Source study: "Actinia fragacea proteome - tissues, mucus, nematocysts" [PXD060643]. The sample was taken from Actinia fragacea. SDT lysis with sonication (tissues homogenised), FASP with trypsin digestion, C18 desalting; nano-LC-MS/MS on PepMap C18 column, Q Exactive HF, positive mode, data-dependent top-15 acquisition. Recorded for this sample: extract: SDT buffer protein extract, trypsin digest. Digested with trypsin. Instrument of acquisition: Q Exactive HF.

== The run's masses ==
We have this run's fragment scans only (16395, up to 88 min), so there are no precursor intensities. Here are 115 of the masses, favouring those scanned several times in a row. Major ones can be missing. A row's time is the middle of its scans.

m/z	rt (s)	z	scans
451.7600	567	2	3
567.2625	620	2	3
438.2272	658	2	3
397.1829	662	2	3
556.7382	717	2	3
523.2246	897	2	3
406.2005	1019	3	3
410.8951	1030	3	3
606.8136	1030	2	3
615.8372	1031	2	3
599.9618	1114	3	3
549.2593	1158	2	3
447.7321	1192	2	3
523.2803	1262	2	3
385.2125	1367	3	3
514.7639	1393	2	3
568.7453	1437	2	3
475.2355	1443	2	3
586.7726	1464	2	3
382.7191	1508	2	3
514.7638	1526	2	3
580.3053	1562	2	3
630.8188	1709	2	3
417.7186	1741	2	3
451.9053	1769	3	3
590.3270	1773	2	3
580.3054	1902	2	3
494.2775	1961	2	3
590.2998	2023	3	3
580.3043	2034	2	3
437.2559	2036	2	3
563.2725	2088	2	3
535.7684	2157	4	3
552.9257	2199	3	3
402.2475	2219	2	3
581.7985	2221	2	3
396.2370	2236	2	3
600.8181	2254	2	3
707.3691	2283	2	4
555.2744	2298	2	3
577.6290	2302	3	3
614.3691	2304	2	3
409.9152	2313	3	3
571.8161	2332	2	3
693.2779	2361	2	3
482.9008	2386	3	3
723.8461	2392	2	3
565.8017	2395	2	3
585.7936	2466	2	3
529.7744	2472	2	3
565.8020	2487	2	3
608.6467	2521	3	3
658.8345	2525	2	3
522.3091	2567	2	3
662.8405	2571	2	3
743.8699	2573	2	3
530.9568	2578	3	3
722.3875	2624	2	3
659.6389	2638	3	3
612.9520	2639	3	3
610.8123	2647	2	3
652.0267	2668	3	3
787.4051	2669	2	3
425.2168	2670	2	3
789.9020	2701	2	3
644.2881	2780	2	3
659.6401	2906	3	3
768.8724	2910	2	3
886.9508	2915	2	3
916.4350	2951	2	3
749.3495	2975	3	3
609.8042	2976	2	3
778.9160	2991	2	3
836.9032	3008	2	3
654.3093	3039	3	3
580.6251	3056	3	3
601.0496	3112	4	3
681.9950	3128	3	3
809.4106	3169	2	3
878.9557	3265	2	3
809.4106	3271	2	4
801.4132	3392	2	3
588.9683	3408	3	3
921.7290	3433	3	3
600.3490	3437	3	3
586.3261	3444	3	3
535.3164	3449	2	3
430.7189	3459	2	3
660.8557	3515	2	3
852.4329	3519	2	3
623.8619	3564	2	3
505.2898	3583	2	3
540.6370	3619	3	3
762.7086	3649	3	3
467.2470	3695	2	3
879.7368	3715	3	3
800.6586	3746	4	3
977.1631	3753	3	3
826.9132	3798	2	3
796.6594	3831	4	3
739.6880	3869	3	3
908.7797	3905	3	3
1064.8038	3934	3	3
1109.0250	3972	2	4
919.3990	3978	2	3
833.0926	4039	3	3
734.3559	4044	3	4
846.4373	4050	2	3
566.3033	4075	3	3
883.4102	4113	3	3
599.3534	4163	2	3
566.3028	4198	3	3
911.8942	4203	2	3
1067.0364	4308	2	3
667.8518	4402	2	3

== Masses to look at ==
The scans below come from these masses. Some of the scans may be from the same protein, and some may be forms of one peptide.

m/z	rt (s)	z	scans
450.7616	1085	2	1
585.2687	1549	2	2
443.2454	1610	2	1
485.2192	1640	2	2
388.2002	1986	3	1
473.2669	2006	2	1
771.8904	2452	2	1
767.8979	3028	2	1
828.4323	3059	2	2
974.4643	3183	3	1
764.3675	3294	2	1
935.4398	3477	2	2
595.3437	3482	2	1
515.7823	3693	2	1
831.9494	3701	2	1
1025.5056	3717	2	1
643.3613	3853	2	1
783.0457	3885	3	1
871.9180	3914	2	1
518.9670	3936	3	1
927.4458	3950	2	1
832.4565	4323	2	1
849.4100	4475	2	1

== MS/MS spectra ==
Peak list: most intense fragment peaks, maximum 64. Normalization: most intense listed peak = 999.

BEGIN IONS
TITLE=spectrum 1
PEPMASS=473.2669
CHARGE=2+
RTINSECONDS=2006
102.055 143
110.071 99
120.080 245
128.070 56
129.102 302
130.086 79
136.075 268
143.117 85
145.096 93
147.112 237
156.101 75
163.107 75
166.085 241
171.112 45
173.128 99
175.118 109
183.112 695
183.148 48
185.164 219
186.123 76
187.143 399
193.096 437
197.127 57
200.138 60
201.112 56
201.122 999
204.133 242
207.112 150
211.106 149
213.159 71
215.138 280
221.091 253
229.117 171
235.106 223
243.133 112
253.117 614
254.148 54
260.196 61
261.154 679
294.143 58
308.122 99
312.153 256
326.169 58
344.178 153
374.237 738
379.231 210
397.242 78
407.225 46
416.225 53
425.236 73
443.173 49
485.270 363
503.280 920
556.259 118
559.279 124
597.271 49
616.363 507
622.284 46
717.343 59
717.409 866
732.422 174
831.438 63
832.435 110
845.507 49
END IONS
Best match: EVTLELGGK
Est. probability: 99%
Explained peaks: 102.055: a_1, 129.102: y_1-H2O, 130.086: y_1-NH3, 143.117: internal LG-CO, 147.112: y_1, 171.112: internal LG, 186.123: y_2-H2O, 187.143: internal TL-CO, 197.127: internal TL-H2O, 201.122: a_2, 204.133: y_2, 211.106: b_2-H2O, 215.138: internal TL, 229.117: b_2, 243.133: internal LE, 261.154: y_3, 312.153: b_3-H2O, 326.169: internal TLE-H2O, 344.178: internal TLE, 374.237: y_4, 425.236: b_4-H2O, 485.270: y_5-H2O, 503.280: y_5, 616.363: y_6, 717.409: y_7

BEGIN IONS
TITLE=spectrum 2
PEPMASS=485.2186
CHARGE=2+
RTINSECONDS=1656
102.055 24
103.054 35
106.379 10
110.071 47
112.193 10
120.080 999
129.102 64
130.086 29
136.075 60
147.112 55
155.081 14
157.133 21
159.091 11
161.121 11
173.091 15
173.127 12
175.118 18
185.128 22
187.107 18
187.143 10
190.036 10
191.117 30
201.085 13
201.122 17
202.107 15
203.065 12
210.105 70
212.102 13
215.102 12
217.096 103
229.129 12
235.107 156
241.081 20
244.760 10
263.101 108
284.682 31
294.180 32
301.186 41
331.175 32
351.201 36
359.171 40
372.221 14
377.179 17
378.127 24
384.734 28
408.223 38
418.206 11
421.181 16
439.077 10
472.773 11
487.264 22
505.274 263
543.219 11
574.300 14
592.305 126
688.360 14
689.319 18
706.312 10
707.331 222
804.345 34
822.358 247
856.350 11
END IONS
Best match: FDDSPGGFK
Est. probability: 99%
Explained peaks: 120.080: imm F, 129.102: y_1-H2O, 130.086: y_1-NH3, 147.112: y_1, 155.081: internal PG, 203.065: internal DS, 212.102: internal PGG, 235.107: a_2, 263.101: b_2, 294.180: y_2, 351.201: y_3, 359.171: internal PGGF, 378.127: b_3, 408.223: y_4, 505.274: y_5, 574.300: y_6-H2O, 592.305: y_6, 689.319: y_7-H2O, 707.331: y_7, 804.345: y_8-H2O, 822.358: y_8

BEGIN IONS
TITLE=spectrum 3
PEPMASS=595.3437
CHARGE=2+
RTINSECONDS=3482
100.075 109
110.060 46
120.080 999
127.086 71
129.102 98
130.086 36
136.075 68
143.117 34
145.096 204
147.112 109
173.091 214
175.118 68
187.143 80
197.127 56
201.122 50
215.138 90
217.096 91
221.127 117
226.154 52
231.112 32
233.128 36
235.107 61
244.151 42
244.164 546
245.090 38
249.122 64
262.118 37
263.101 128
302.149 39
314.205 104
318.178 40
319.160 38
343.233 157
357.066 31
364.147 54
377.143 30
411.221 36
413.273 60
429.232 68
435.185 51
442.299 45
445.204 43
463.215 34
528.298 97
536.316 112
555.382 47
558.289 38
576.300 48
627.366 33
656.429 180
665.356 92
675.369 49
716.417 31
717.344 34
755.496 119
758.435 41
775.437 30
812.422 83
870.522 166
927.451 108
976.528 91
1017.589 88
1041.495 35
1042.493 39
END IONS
Best match: ATFDVTLVVPK
Est. probability: 99%
Explained peaks: 120.080: imm F, 129.102: y_1-H2O, 130.086: y_1-NH3, 145.096: a_2, 147.112: y_1, 173.091: b_2, 187.143: internal TL-CO, 197.127: internal VP, 201.122: internal VT, 215.138: internal TL, 221.127: internal TF-CO, 226.154: y_2-H2O, 231.112: internal TF-H2O, 235.107: internal FD-CO, 244.164: y_2, 249.122: internal TF, 263.101: internal FD, 302.149: b_3-H2O, 314.205: internal VTL, 343.233: y_3, 364.147: internal TFD, 413.273: internal VTLV, 429.232: internal DVTL, 435.185: b_4, 442.299: y_4, 463.215: internal TFDV, 555.382: y_5, 656.429: y_6, 755.496: y_7, 870.522: y_8, 1017.589: y_9

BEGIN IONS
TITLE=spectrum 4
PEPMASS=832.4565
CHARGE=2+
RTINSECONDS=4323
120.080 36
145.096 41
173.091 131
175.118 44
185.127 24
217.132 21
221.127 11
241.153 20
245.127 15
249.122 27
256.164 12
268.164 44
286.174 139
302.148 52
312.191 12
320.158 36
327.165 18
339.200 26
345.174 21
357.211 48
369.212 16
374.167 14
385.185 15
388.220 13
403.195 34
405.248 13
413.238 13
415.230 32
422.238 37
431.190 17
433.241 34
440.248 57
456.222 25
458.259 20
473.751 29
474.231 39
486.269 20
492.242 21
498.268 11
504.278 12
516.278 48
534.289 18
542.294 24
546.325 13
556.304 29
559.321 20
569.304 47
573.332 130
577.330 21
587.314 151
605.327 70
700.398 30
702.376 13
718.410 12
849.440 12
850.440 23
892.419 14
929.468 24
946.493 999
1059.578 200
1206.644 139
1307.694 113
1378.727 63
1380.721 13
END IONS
Best match: TALATFIPFEPTSIR
Est. probability: 99%
Explained peaks: 120.080: imm F, 145.096: a_2, 173.091: b_2, 175.118: y_1, 185.127: internal AL, 217.132: internal PF-CO, 221.127: internal TF-CO, 245.127: internal PF, 249.122: internal TF, 256.164: internal ALA, 268.164: b_3-H2O, 286.174: b_3, 302.148: internal ATF-H2O, 320.158: internal ATF, 339.200: b_4-H2O, 357.211: b_4, 374.167: internal PFE, 433.241: internal LATF, 440.248: b_5-H2O, 458.259: b_5, 473.751: y_8(2+), 556.304: y_5-NH3, 573.332: y_5, 577.330: a_6, 587.314: b_6-H2O, 605.327: b_6, 700.398: b_7-H2O, 702.376: y_6, 718.410: b_7, 849.440: y_7, 929.468: y_8-NH3, 946.493: y_8, 1059.578: y_9, 1206.644: y_10, 1307.694: y_11, 1378.727: y_12

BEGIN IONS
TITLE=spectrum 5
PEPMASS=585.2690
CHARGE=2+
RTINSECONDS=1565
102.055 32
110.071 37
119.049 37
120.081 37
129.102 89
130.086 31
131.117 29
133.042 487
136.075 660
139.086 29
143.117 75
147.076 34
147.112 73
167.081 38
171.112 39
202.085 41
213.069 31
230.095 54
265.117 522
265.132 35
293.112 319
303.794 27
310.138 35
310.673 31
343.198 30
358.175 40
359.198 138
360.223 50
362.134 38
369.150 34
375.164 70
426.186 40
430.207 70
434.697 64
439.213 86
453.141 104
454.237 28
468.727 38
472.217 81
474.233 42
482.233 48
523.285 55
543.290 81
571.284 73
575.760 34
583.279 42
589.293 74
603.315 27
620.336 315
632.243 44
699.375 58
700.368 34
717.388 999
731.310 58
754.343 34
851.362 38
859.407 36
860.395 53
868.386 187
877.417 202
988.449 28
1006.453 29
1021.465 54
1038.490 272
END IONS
Best match: YEC(cam)PPYNVK
Est. probability: 99%
Explained peaks: 102.055: imm E, 129.102: y_1-H2O, 130.086: y_1-NH3, 133.042: imm C(cam), 136.075: imm Y, 147.112: y_1, 265.117: a_2, 293.112: b_2, 310.673: y_5(2+), 343.198: y_3-NH3, 358.175: internal PPY, 359.198: y_6(2+), 360.223: y_3, 375.164: internal PYN, 439.213: y_7(2+), 453.141: b_3, 472.217: internal PPYN, 474.233: internal PYNV, 523.285: y_4, 571.284: internal PPYNV, 603.315: y_5-NH3, 620.336: y_5, 700.368: y_6-NH3, 717.388: y_6, 860.395: y_7-NH3, 877.417: y_7, 988.449: y_8-H2O, 1006.453: y_8

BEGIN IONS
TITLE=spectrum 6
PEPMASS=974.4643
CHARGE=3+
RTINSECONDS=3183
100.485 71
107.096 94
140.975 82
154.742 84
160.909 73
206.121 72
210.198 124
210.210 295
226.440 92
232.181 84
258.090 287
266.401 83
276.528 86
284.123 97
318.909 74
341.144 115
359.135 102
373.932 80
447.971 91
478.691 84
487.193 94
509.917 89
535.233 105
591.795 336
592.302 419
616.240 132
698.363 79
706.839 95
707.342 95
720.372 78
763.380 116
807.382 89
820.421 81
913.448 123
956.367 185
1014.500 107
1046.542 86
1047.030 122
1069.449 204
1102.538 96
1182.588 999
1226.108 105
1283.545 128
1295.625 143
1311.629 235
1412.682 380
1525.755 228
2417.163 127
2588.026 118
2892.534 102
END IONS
Best match: VDPC(cam)TQEGPGEIIITEPATGHVLC(cam)EAK
Est. probability: 90%
Explained peaks: 284.123: internal EGP, 341.144: internal EGPG, 359.135: internal PC(cam)T, 487.193: internal PC(cam)TQ, 591.795: y_11(2+), 592.302: y_11(2+) 13C, 706.839: y_13(2+), 707.342: y_13(2+) 13C, 763.380: y_14(2+), 913.448: y_8, 1014.500: y_9, 1046.542: y_20(2+), 1102.538: y_21-NH3(2+), 1182.588: y_11, 1283.545: b_12, 1311.629: y_12, 1412.682: y_13, 1525.755: y_14

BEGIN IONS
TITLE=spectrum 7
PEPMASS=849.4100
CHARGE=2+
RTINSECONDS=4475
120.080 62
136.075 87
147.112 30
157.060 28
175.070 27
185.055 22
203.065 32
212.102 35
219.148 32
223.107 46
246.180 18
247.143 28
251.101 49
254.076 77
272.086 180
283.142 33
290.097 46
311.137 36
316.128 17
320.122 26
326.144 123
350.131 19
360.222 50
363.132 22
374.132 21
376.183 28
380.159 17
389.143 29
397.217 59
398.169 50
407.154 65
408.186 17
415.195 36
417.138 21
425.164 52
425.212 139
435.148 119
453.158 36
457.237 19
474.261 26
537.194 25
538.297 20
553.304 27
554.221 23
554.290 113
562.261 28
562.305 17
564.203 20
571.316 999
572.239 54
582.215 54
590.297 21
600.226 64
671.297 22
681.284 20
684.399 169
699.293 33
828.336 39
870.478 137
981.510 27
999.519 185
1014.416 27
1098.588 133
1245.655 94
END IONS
Best match: no confident match

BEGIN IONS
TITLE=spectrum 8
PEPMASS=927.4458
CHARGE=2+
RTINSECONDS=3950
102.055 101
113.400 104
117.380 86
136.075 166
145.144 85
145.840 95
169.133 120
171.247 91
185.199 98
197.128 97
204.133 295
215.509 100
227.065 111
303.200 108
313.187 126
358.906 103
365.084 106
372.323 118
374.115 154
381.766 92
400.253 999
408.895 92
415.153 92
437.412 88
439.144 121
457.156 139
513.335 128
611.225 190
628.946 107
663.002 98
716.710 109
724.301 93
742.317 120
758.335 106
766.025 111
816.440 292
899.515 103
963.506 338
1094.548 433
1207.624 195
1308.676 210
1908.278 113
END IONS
Best match: EDETATLMFSSELPVGK
Est. probability: 99%
Explained peaks: 102.055: a_1, 169.133: internal PV-CO, 197.128: internal PV, 204.133: y_2, 227.065: b_2-H2O, 303.200: y_3, 374.115: b_3, 400.253: y_4, 457.156: b_4-H2O, 513.335: y_5, 742.317: b_7-H2O, 816.440: y_8, 963.506: y_9, 1094.548: y_10, 1207.624: y_11, 1308.676: y_12

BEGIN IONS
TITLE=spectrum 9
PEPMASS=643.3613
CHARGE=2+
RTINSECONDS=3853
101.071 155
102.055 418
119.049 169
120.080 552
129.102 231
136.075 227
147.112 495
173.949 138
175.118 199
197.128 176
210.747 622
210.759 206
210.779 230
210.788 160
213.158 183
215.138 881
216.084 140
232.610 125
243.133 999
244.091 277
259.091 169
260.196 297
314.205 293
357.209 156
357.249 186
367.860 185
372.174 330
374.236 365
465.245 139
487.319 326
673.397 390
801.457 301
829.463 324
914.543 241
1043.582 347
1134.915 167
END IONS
Best match: LEELQWLNIK
Est. probability: 99%
Explained peaks: 101.071: imm Q, 102.055: imm E, 129.102: y_1-H2O, 147.112: y_1, 215.138: a_2, 243.133: b_2, 259.091: internal EE, 260.196: y_2, 357.209: y_3-NH3, 372.174: b_3, 374.236: y_3, 487.319: y_4, 673.397: y_5, 801.457: y_6, 914.543: y_7, 1043.582: y_8

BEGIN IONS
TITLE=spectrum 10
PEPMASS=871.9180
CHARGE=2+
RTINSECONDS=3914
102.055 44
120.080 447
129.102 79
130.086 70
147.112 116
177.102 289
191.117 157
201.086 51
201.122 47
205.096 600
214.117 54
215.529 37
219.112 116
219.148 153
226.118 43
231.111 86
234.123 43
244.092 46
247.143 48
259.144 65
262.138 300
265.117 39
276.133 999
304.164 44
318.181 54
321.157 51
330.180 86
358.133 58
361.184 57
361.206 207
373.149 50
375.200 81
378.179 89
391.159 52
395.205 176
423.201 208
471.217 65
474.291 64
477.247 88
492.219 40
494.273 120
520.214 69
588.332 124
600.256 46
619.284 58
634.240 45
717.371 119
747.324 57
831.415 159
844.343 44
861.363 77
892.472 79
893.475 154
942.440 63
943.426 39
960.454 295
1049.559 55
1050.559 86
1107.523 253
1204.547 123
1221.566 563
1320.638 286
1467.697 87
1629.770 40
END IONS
Best match: GFAFVNFENENIVDK
Est. probability: 90%
Explained peaks: 102.055: imm E, 120.080: imm F, 129.102: y_1-H2O, 130.086: y_1-NH3, 147.112: y_1, 177.102: a_2, 191.117: internal FA-CO, 205.096: b_2, 214.117: internal VN, 219.112: internal FA, 219.148: internal FV-CO, 244.092: internal EN, 247.143: internal FV, 262.138: y_2, 276.133: b_3, 318.181: internal AFV, 358.133: internal NEN, 361.184: internal FVN, 361.206: y_3, 373.149: internal NFE-H2O, 391.159: internal NFE, 395.205: a_4, 423.201: b_4, 471.217: internal NENI, 474.291: y_4, 588.332: y_5, 619.284: b_6-NH3, 717.371: y_6, 831.415: y_7, 942.440: y_8-H2O, 943.426: y_8-NH3, 960.454: y_8, 1107.523: y_9, 1204.547: y_10-NH3, 1221.566: y_10, 1320.638: y_11, 1467.697: y_12

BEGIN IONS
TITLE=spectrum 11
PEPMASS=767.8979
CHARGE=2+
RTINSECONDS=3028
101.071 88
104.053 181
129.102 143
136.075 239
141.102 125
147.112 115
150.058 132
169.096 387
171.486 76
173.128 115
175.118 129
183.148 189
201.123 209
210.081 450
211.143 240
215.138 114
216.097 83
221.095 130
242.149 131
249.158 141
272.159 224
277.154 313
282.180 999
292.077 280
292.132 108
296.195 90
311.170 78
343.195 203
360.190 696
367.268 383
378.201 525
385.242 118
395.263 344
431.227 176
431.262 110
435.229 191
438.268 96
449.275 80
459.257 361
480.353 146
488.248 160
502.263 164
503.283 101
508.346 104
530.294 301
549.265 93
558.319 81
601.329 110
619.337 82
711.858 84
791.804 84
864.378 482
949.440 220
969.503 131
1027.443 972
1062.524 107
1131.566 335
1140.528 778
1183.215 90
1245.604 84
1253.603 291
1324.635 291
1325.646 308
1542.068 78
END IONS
Best match: LPAIIYGNEEPYR
Est. probability: 99%
Explained peaks: 136.075: imm Y, 175.118: y_1, 183.148: a_2, 211.143: b_2, 282.180: b_3, 367.268: a_4, 395.263: b_4, 435.229: y_3, 480.353: a_5, 508.346: b_5, 864.378: y_7, 1027.443: y_8, 1140.528: y_9, 1253.603: y_10, 1324.635: y_11, 1325.646: y_11 13C

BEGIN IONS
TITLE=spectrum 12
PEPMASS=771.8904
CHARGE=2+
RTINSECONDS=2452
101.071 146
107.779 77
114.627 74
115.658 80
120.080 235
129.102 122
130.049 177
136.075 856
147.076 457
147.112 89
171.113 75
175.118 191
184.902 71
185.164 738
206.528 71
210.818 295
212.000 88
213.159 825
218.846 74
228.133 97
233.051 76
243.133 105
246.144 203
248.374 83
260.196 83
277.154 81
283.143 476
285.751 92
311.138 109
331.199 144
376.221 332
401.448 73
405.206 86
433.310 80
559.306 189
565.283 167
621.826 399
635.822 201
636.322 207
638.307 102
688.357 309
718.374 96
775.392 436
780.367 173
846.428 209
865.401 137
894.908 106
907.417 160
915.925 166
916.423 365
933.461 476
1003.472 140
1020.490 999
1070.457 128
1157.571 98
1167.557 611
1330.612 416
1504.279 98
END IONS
Best match: VLYFSSASGNQEIK
Est. probability: 99%
Explained peaks: 101.071: imm Q, 120.080: imm F, 129.102: y_1-H2O, 136.075: imm Y, 147.112: y_1, 185.164: a_2, 213.159: b_2, 243.133: internal EI, 260.196: y_2, 277.154: internal LY, 283.143: internal YF-CO, 311.138: internal YF, 376.221: b_3, 688.357: y_6, 775.392: y_7, 846.428: y_8, 933.461: y_9, 1003.472: y_10-NH3, 1020.490: y_10, 1167.557: y_11, 1330.612: y_12

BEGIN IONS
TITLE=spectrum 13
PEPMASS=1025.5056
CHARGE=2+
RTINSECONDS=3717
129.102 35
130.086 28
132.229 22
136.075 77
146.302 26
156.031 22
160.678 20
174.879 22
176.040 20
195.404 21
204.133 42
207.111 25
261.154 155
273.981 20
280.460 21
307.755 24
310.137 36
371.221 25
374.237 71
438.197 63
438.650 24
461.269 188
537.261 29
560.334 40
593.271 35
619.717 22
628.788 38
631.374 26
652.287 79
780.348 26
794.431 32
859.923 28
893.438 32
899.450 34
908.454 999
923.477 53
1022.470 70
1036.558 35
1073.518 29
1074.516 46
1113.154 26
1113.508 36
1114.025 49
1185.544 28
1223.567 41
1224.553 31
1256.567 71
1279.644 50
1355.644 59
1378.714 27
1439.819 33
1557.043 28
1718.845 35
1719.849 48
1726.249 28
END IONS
Best match: YAPPDQVDQLEYAVSIGGK
Est. probability: 99%
Explained peaks: 129.102: y_1-H2O, 130.086: y_1-NH3, 136.075: imm Y, 204.133: y_2, 207.111: a_2, 261.154: y_3, 310.137: internal PPD, 374.237: y_4, 438.197: internal PPDQ, 461.269: y_5, 537.261: internal PPDQV, 560.334: y_6, 631.374: y_7, 652.287: internal PPDQVD, 794.431: y_8, 859.923: y_16(2+), 899.450: y_17-H2O(2+), 908.454: y_17(2+), 923.477: y_9, 1036.558: y_10, 1256.567: b_11, 1279.644: y_12, 1378.714: y_13, 1718.845: y_16, 1719.849: y_16 13C

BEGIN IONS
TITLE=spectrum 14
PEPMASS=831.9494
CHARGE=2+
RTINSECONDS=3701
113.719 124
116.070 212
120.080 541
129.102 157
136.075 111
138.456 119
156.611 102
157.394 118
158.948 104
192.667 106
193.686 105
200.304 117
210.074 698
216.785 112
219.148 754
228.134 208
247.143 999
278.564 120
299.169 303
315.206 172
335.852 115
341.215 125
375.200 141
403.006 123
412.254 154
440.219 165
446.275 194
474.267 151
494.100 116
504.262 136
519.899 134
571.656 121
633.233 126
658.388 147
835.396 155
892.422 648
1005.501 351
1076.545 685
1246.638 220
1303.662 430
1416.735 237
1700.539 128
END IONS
Best match: VFIGGIAIGTTEEDIK
Est. probability: 99%
Explained peaks: 120.080: imm F, 129.102: y_1-H2O, 219.148: a_2, 228.134: internal IGG, 247.143: b_2, 299.169: internal GGIA, 341.215: internal IGGI, 375.200: internal FIGG, 446.275: a_5, 474.267: b_5, 504.262: y_4, 658.388: b_7, 835.396: y_7, 892.422: y_8, 1005.501: y_9, 1076.545: y_10, 1246.638: y_12, 1303.662: y_13, 1416.735: y_14

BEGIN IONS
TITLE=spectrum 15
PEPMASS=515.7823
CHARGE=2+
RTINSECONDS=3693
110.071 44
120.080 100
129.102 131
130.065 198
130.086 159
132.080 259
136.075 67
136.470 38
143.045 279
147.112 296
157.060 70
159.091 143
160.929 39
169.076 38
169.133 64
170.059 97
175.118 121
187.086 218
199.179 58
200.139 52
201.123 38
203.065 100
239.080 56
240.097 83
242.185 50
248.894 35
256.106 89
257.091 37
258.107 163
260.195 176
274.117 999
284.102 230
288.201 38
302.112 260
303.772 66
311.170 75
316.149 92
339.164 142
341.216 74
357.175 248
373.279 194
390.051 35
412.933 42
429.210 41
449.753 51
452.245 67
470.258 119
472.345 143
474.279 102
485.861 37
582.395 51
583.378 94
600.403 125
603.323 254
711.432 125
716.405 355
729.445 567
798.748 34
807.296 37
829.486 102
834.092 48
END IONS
Best match: DWEQVLLK
Est. probability: 99%
Explained peaks: 129.102: y_1-H2O, 130.086: y_1-NH3, 147.112: y_1, 159.091: imm W, 240.097: internal EQ-H2O, 242.185: y_2-H2O, 258.107: internal EQ, 260.195: y_2, 274.117: a_2, 284.102: b_2-H2O, 302.112: b_2, 339.164: internal EQV-H2O, 341.216: internal QVL, 357.175: internal EQV, 373.279: y_3, 449.753: y_7-NH3(2+), 470.258: internal EQVL, 472.345: y_4, 583.378: y_5-NH3, 600.403: y_5, 711.432: y_6-H2O, 729.445: y_6
Apparently also in the isolation window: SDIIEWLR, charge 2, m/z 516.28; its peaks: 175.118: y_1, 203.065: b_2, 288.201: y_2, 316.149: b_3, 474.279: y_3, 603.323: y_4, 716.405: y_5, 829.486: y_6

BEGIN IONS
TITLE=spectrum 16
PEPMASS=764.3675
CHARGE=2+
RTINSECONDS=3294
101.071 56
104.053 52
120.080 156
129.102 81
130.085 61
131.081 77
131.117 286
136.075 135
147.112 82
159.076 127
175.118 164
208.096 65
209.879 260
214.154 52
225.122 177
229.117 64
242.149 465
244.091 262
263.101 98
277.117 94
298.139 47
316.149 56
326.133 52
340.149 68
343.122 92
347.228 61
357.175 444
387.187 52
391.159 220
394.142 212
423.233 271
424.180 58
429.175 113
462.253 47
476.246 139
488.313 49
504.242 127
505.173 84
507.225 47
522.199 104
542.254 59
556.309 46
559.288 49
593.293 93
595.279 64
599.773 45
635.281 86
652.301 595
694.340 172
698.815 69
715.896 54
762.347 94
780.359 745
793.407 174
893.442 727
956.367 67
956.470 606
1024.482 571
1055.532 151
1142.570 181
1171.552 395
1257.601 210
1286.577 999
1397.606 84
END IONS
Best match: IQDFMIQGGDFTR
Est. probability: 99%
Explained peaks: 101.071: imm Q, 104.053: imm M, 120.080: imm F, 175.118: y_1, 214.154: a_2, 225.122: b_2-NH3, 242.149: b_2, 244.091: internal QD, 263.101: internal DF, 340.149: b_3-NH3, 357.175: b_3, 391.159: internal QDF, 394.142: internal DFM, 423.233: y_3, 476.246: a_4, 504.242: b_4, 507.225: internal DFMI, 522.199: internal QDFM, 595.279: y_5, 635.281: b_5, 652.301: y_6, 698.815: y_12-H2O(2+), 762.347: y_7-H2O, 780.359: y_7, 893.442: y_8, 1024.482: y_9, 1171.552: y_10, 1286.577: y_11, 1397.606: y_12-NH3

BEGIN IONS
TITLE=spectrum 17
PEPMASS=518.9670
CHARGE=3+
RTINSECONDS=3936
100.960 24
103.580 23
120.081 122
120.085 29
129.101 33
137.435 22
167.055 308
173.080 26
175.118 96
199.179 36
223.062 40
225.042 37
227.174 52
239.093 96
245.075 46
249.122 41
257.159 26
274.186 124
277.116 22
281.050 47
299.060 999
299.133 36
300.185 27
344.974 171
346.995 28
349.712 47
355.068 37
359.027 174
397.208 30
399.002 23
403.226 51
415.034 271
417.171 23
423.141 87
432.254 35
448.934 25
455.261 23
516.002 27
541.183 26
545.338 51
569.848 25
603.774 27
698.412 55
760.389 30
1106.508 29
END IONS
Best match: unknown

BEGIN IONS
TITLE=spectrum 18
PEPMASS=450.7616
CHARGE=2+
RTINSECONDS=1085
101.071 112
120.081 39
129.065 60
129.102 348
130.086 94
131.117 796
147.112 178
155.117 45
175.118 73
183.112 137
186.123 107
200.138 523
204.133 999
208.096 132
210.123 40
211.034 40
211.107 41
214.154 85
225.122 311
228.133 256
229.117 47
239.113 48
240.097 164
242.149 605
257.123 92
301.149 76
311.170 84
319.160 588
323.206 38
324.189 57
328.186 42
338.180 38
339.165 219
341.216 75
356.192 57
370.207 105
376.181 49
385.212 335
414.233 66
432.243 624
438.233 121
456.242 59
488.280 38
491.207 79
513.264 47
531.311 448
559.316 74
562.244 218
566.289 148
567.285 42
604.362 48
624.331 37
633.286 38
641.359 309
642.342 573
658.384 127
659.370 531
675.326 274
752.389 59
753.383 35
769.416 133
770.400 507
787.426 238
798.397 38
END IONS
Best match: IQQVLDGK
Est. probability: 99%
Explained peaks: 101.071: imm Q, 129.102: y_1-H2O, 130.086: y_1-NH3, 147.112: y_1, 186.123: y_2-H2O, 204.133: y_2, 214.154: a_2, 225.122: b_2-NH3, 229.117: internal LD, 242.149: b_2, 257.123: internal QQ, 301.149: y_3-H2O, 319.160: y_3, 328.186: internal VLD, 356.192: internal QQV, 370.207: b_3, 385.212: y_7-H2O(2+), 414.233: y_4-H2O, 432.243: y_4, 456.242: internal QVLD, 531.311: y_5, 641.359: y_6-H2O, 642.342: y_6-NH3, 659.370: y_6, 769.416: y_7-H2O, 770.400: y_7-NH3, 787.426: y_7
Apparently also in the isolation window: NLLADNDK, charge 2, m/z 451.73; its peaks: 228.133: b_2, 341.216: b_3, 376.181: y_3, 491.207: y_4, 562.244: y_5, 675.326: y_6

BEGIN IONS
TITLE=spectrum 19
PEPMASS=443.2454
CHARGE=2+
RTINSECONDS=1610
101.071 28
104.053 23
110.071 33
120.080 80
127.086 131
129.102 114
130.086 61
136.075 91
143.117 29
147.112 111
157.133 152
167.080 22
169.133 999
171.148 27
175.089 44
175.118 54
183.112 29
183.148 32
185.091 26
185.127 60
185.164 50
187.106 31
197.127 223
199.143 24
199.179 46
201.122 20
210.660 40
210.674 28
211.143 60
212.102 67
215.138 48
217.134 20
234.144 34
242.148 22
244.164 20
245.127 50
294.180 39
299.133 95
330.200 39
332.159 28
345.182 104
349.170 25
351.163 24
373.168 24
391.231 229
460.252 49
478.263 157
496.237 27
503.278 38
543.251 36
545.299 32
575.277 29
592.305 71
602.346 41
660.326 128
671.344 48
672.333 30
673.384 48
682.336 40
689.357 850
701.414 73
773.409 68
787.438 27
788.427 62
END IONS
Best match: PVPNSPFK
Est. probability: 90%
Explained peaks: 120.080: imm F, 129.102: y_1-H2O, 130.086: y_1-NH3, 147.112: y_1, 167.080: internal SP-H2O, 169.133: a_2, 185.091: internal SP, 197.127: b_2, 212.102: internal PN, 217.134: internal PF-CO, 245.127: internal PF, 294.180: b_3, 299.133: internal PNS, 332.159: internal SPF, 345.182: y_6(2+), 391.231: y_3, 460.252: y_4-H2O, 478.263: y_4, 543.251: internal PNSPF, 575.277: b_6-NH3, 592.305: b_6, 671.344: y_6-H2O, 672.333: y_6-NH3, 689.357: y_6, 788.427: y_7

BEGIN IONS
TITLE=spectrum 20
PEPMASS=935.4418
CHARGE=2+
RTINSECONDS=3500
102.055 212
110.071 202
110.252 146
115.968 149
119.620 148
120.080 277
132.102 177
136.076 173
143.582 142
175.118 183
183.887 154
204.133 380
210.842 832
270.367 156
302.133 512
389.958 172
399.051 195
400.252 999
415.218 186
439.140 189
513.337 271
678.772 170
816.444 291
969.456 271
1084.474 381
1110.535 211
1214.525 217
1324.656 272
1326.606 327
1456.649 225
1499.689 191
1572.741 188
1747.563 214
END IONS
Relative to scan 8, this peptide measures about 15.99 Da heavier. The peaks in common include scan 8's y_2, y_4, y_5 and y_8. Shifted by that mass: that scan's y_10 to 1110.535, y_12 to 1324.656.
Best match: EDETATLM(ox)FSSELPVGK
Est. probability: 90%
Explained peaks: 102.055: a_1, 120.080: imm F, 204.133: y_2, 302.133: internal ETA, 400.252: y_4, 513.337: y_5, 816.444: y_8, 1110.535: y_10, 1324.656: y_12

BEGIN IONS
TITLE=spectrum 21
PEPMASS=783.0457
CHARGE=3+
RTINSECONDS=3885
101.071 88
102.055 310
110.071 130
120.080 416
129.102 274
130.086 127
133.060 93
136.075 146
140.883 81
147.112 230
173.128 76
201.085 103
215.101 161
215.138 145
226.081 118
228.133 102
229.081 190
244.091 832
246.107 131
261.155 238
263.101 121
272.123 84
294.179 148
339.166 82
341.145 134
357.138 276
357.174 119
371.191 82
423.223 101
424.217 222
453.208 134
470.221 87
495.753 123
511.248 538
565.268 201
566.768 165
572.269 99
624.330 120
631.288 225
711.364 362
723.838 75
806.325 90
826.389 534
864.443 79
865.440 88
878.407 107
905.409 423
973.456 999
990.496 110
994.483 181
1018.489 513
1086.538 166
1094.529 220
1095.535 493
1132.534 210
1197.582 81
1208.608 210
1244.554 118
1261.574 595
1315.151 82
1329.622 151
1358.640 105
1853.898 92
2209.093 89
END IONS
Best match: VDVNHPNEINEIFDSISYNK
Est. probability: 99%
Explained peaks: 102.055: imm E, 110.071: imm H, 120.080: imm F, 129.102: y_1-H2O, 130.086: y_1-NH3, 136.075: imm Y, 147.112: y_1, 215.101: b_2, 226.081: internal NE-H2O, 228.133: internal IN, 244.091: internal NE, 261.155: y_2, 263.101: internal FD, 339.166: internal NEI-H2O, 341.145: internal PNE, 357.174: internal NEI, 424.217: y_3, 453.208: b_8(2+), 511.248: y_4, 565.268: b_5, 566.768: b_10(2+), 624.330: y_5, 631.288: b_11(2+), 711.364: y_6, 826.389: y_7, 905.409: b_8, 973.456: y_8, 990.496: a_9, 1018.489: b_9, 1086.538: y_9, 1132.534: b_10, 1197.582: y_10-H2O, 1244.554: b_11-NH3, 1261.574: b_11, 1329.622: y_11

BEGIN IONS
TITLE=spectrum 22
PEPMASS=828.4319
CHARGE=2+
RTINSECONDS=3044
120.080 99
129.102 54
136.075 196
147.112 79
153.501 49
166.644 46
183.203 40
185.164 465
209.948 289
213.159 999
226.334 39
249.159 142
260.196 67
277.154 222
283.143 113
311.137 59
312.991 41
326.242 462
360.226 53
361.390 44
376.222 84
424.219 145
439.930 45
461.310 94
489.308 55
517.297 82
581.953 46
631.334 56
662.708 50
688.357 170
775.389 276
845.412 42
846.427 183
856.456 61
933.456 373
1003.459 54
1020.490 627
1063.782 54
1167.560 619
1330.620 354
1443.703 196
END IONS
Compared with scan 12, this peptide measures about 113.08 Da heavier. The peaks in common include that scan's y_2, y_6, y_7, y_8, y_9, y_10, y_11 and y_12. Moved by the same mass: scan 12's b_2 to 326.242 (b_3 here), b_3 to 489.308 (b_4 here).
Best match: IVLYFSSASGNQEIK
Est. probability: 99%
Explained peaks: 120.080: imm F, 129.102: y_1-H2O, 136.075: imm Y, 147.112: y_1, 185.164: a_2, 213.159: b_2, 249.159: internal LY-CO, 260.196: y_2, 277.154: internal LY, 283.143: internal YF-CO, 311.137: internal YF, 326.242: b_3, 376.222: internal VLY, 424.219: internal LYF, 461.310: a_4, 489.308: b_4, 517.297: y_4, 631.334: y_5, 688.357: y_6, 775.389: y_7, 846.427: y_8, 933.456: y_9, 1003.459: y_10-NH3, 1020.490: y_10, 1167.560: y_11, 1330.620: y_12, 1443.703: y_13

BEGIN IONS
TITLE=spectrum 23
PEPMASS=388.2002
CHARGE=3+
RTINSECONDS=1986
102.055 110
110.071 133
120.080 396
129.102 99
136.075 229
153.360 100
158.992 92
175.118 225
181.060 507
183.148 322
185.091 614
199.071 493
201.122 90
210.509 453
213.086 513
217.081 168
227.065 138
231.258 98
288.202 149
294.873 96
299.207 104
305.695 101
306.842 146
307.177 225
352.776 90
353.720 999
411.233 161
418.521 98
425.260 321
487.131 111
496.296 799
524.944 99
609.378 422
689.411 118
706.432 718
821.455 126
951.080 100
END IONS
Best match: EDPDPLAHIR
Est. probability: 99%
Explained peaks: 102.055: a_1, 110.071: imm H, 175.118: y_1, 185.091: internal DP-CO, 213.086: internal DP, 217.081: a_2, 227.065: b_2-H2O, 288.202: y_2, 306.842: y_8(3+), 353.720: y_6(2+), 411.233: y_7(2+), 425.260: y_3, 496.296: y_4, 609.378: y_5, 689.411: y_6-NH3, 706.432: y_6, 821.455: y_7

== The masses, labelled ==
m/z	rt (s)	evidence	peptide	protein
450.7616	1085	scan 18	IQQVLDGK	SH3 domain-binding glutamic acid-rich-like protein (A0A6P8INB4)
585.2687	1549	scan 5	YEC(cam)PPYNVK	Uncharacterized protein LOC116289070 (A0A6P8H8J2)
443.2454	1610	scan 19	PVPNSPFK	-
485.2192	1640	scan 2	FDDSPGGFK	Uncharacterized protein LOC116289070 (A0A6P8H8J2)
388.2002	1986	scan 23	EDPDPLAHIR	Heterogeneous nuclear ribonucleoprotein A1-like (A0A6P8HM69)
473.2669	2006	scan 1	EVTLELGGK	4-trimethylaminobutyraldehyde dehydrogenase-like (A0A6P8IE98)
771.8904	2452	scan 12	VLYFSSASGNQEIK	SH3 domain-binding glutamic acid-rich-like protein (A0A6P8INB4)
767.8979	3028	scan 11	LPAIIYGNEEPYR	Glutathione S-transferase DHAR1, mitochondrial-like (A0A6P8IUZ5)
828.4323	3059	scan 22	IVLYFSSASGNQEIK	SH3 domain-binding glutamic acid-rich-like protein (A0A6P8INB4)
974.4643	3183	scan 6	VDPC(cam)TQEGPGEIIITEPATGHVLC(cam)EAK	4-trimethylaminobutyraldehyde dehydrogenase-like (A0A6P8IE98)
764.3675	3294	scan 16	IQDFMIQGGDFTR	Peptidyl-prolyl cis-trans isomerase (A0A6P8HAF1)
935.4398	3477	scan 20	EDETATLM(ox)FSSELPVGK	Aminopeptidase (A0A6P8J852)
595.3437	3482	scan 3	ATFDVTLVVPK	Aminopeptidase (A0A6P8J852)
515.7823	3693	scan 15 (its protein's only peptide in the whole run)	DWEQVLLK	Probable S-adenosylmethionine-dependent methyltransferase At5g38780 isoform X1 (A0A6P8HRC1) (rests on one peptide)
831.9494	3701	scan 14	VFIGGIAIGTTEEDIK	Heterogeneous nuclear ribonucleoproteins A2/B1-like (A0A6P8H0W0)
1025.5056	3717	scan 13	YAPPDQVDQLEYAVSIGGK	Aminopeptidase (A0A6P8I2F1)
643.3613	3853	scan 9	LEELQWLNIK	Glutathione S-transferase DHAR1, mitochondrial-like (A0A6P8IUZ5)
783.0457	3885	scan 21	VDVNHPNEINEIFDSISYNK	Aminopeptidase (A0A6P8I2F1)
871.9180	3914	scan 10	GFAFVNFENENIVDK	Heterogeneous nuclear ribonucleoprotein A1-like (A0A6P8HM69)
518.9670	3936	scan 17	unassigned	-
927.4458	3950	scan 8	EDETATLMFSSELPVGK	Aminopeptidase (A0A6P8J852)
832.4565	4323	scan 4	TALATFIPFEPTSIR	Heterogeneous nuclear ribonucleoprotein A1-like (A0A6P8HM69)
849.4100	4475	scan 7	unassigned	-

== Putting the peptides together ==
- Scans 1 and 6: 2 peptides of 4-trimethylaminobutyraldehyde dehydrogenase-like (LOC116300320, A0A6P8IE98, Actinia tenebrosa). These scans cover residues 42-68 and 274-282 of its 520 residues.
- Scans 2 and 5: 2 peptides of Uncharacterized protein LOC116289070 (LOC116289070, A0A6P8H8J2, Actinia tenebrosa). These scans cover residues 149-157 and 247-255 of its 265 residues.
- Scans 3, 8 and 20: 2 peptides of Aminopeptidase (LOC116307796, A0A6P8J852, Actinia tenebrosa). These scans cover residues 124-140 and 196-206 of its 910 residues.
- Scans 4, 10 and 23: 3 peptides of Heterogeneous nuclear ribonucleoprotein A1-like (LOC116292888, A0A6P8HM69, Actinia tenebrosa). These scans cover residues 424-433, 453-467 and 479-493 of its 645 residues.
- Scans 9 and 11: 2 peptides of Glutathione S-transferase DHAR1, mitochondrial-like (LOC116304405, A0A6P8IUZ5, Actinia tenebrosa). These scans cover residues 66-78 and 132-141 of its 216 residues.
- Scans 12, 18 and 22: 3 peptides of SH3 domain-binding glutamic acid-rich-like protein (LOC116303176, A0A6P8INB4, Actinia tenebrosa). These scans cover residues 5-19 and 25-32 of its 94 residues.
- Scans 13 and 21: 2 peptides of Aminopeptidase (LOC116295370, A0A6P8I2F1, Actinia tenebrosa). These scans cover residues 316-334 and 447-466 of its 912 residues.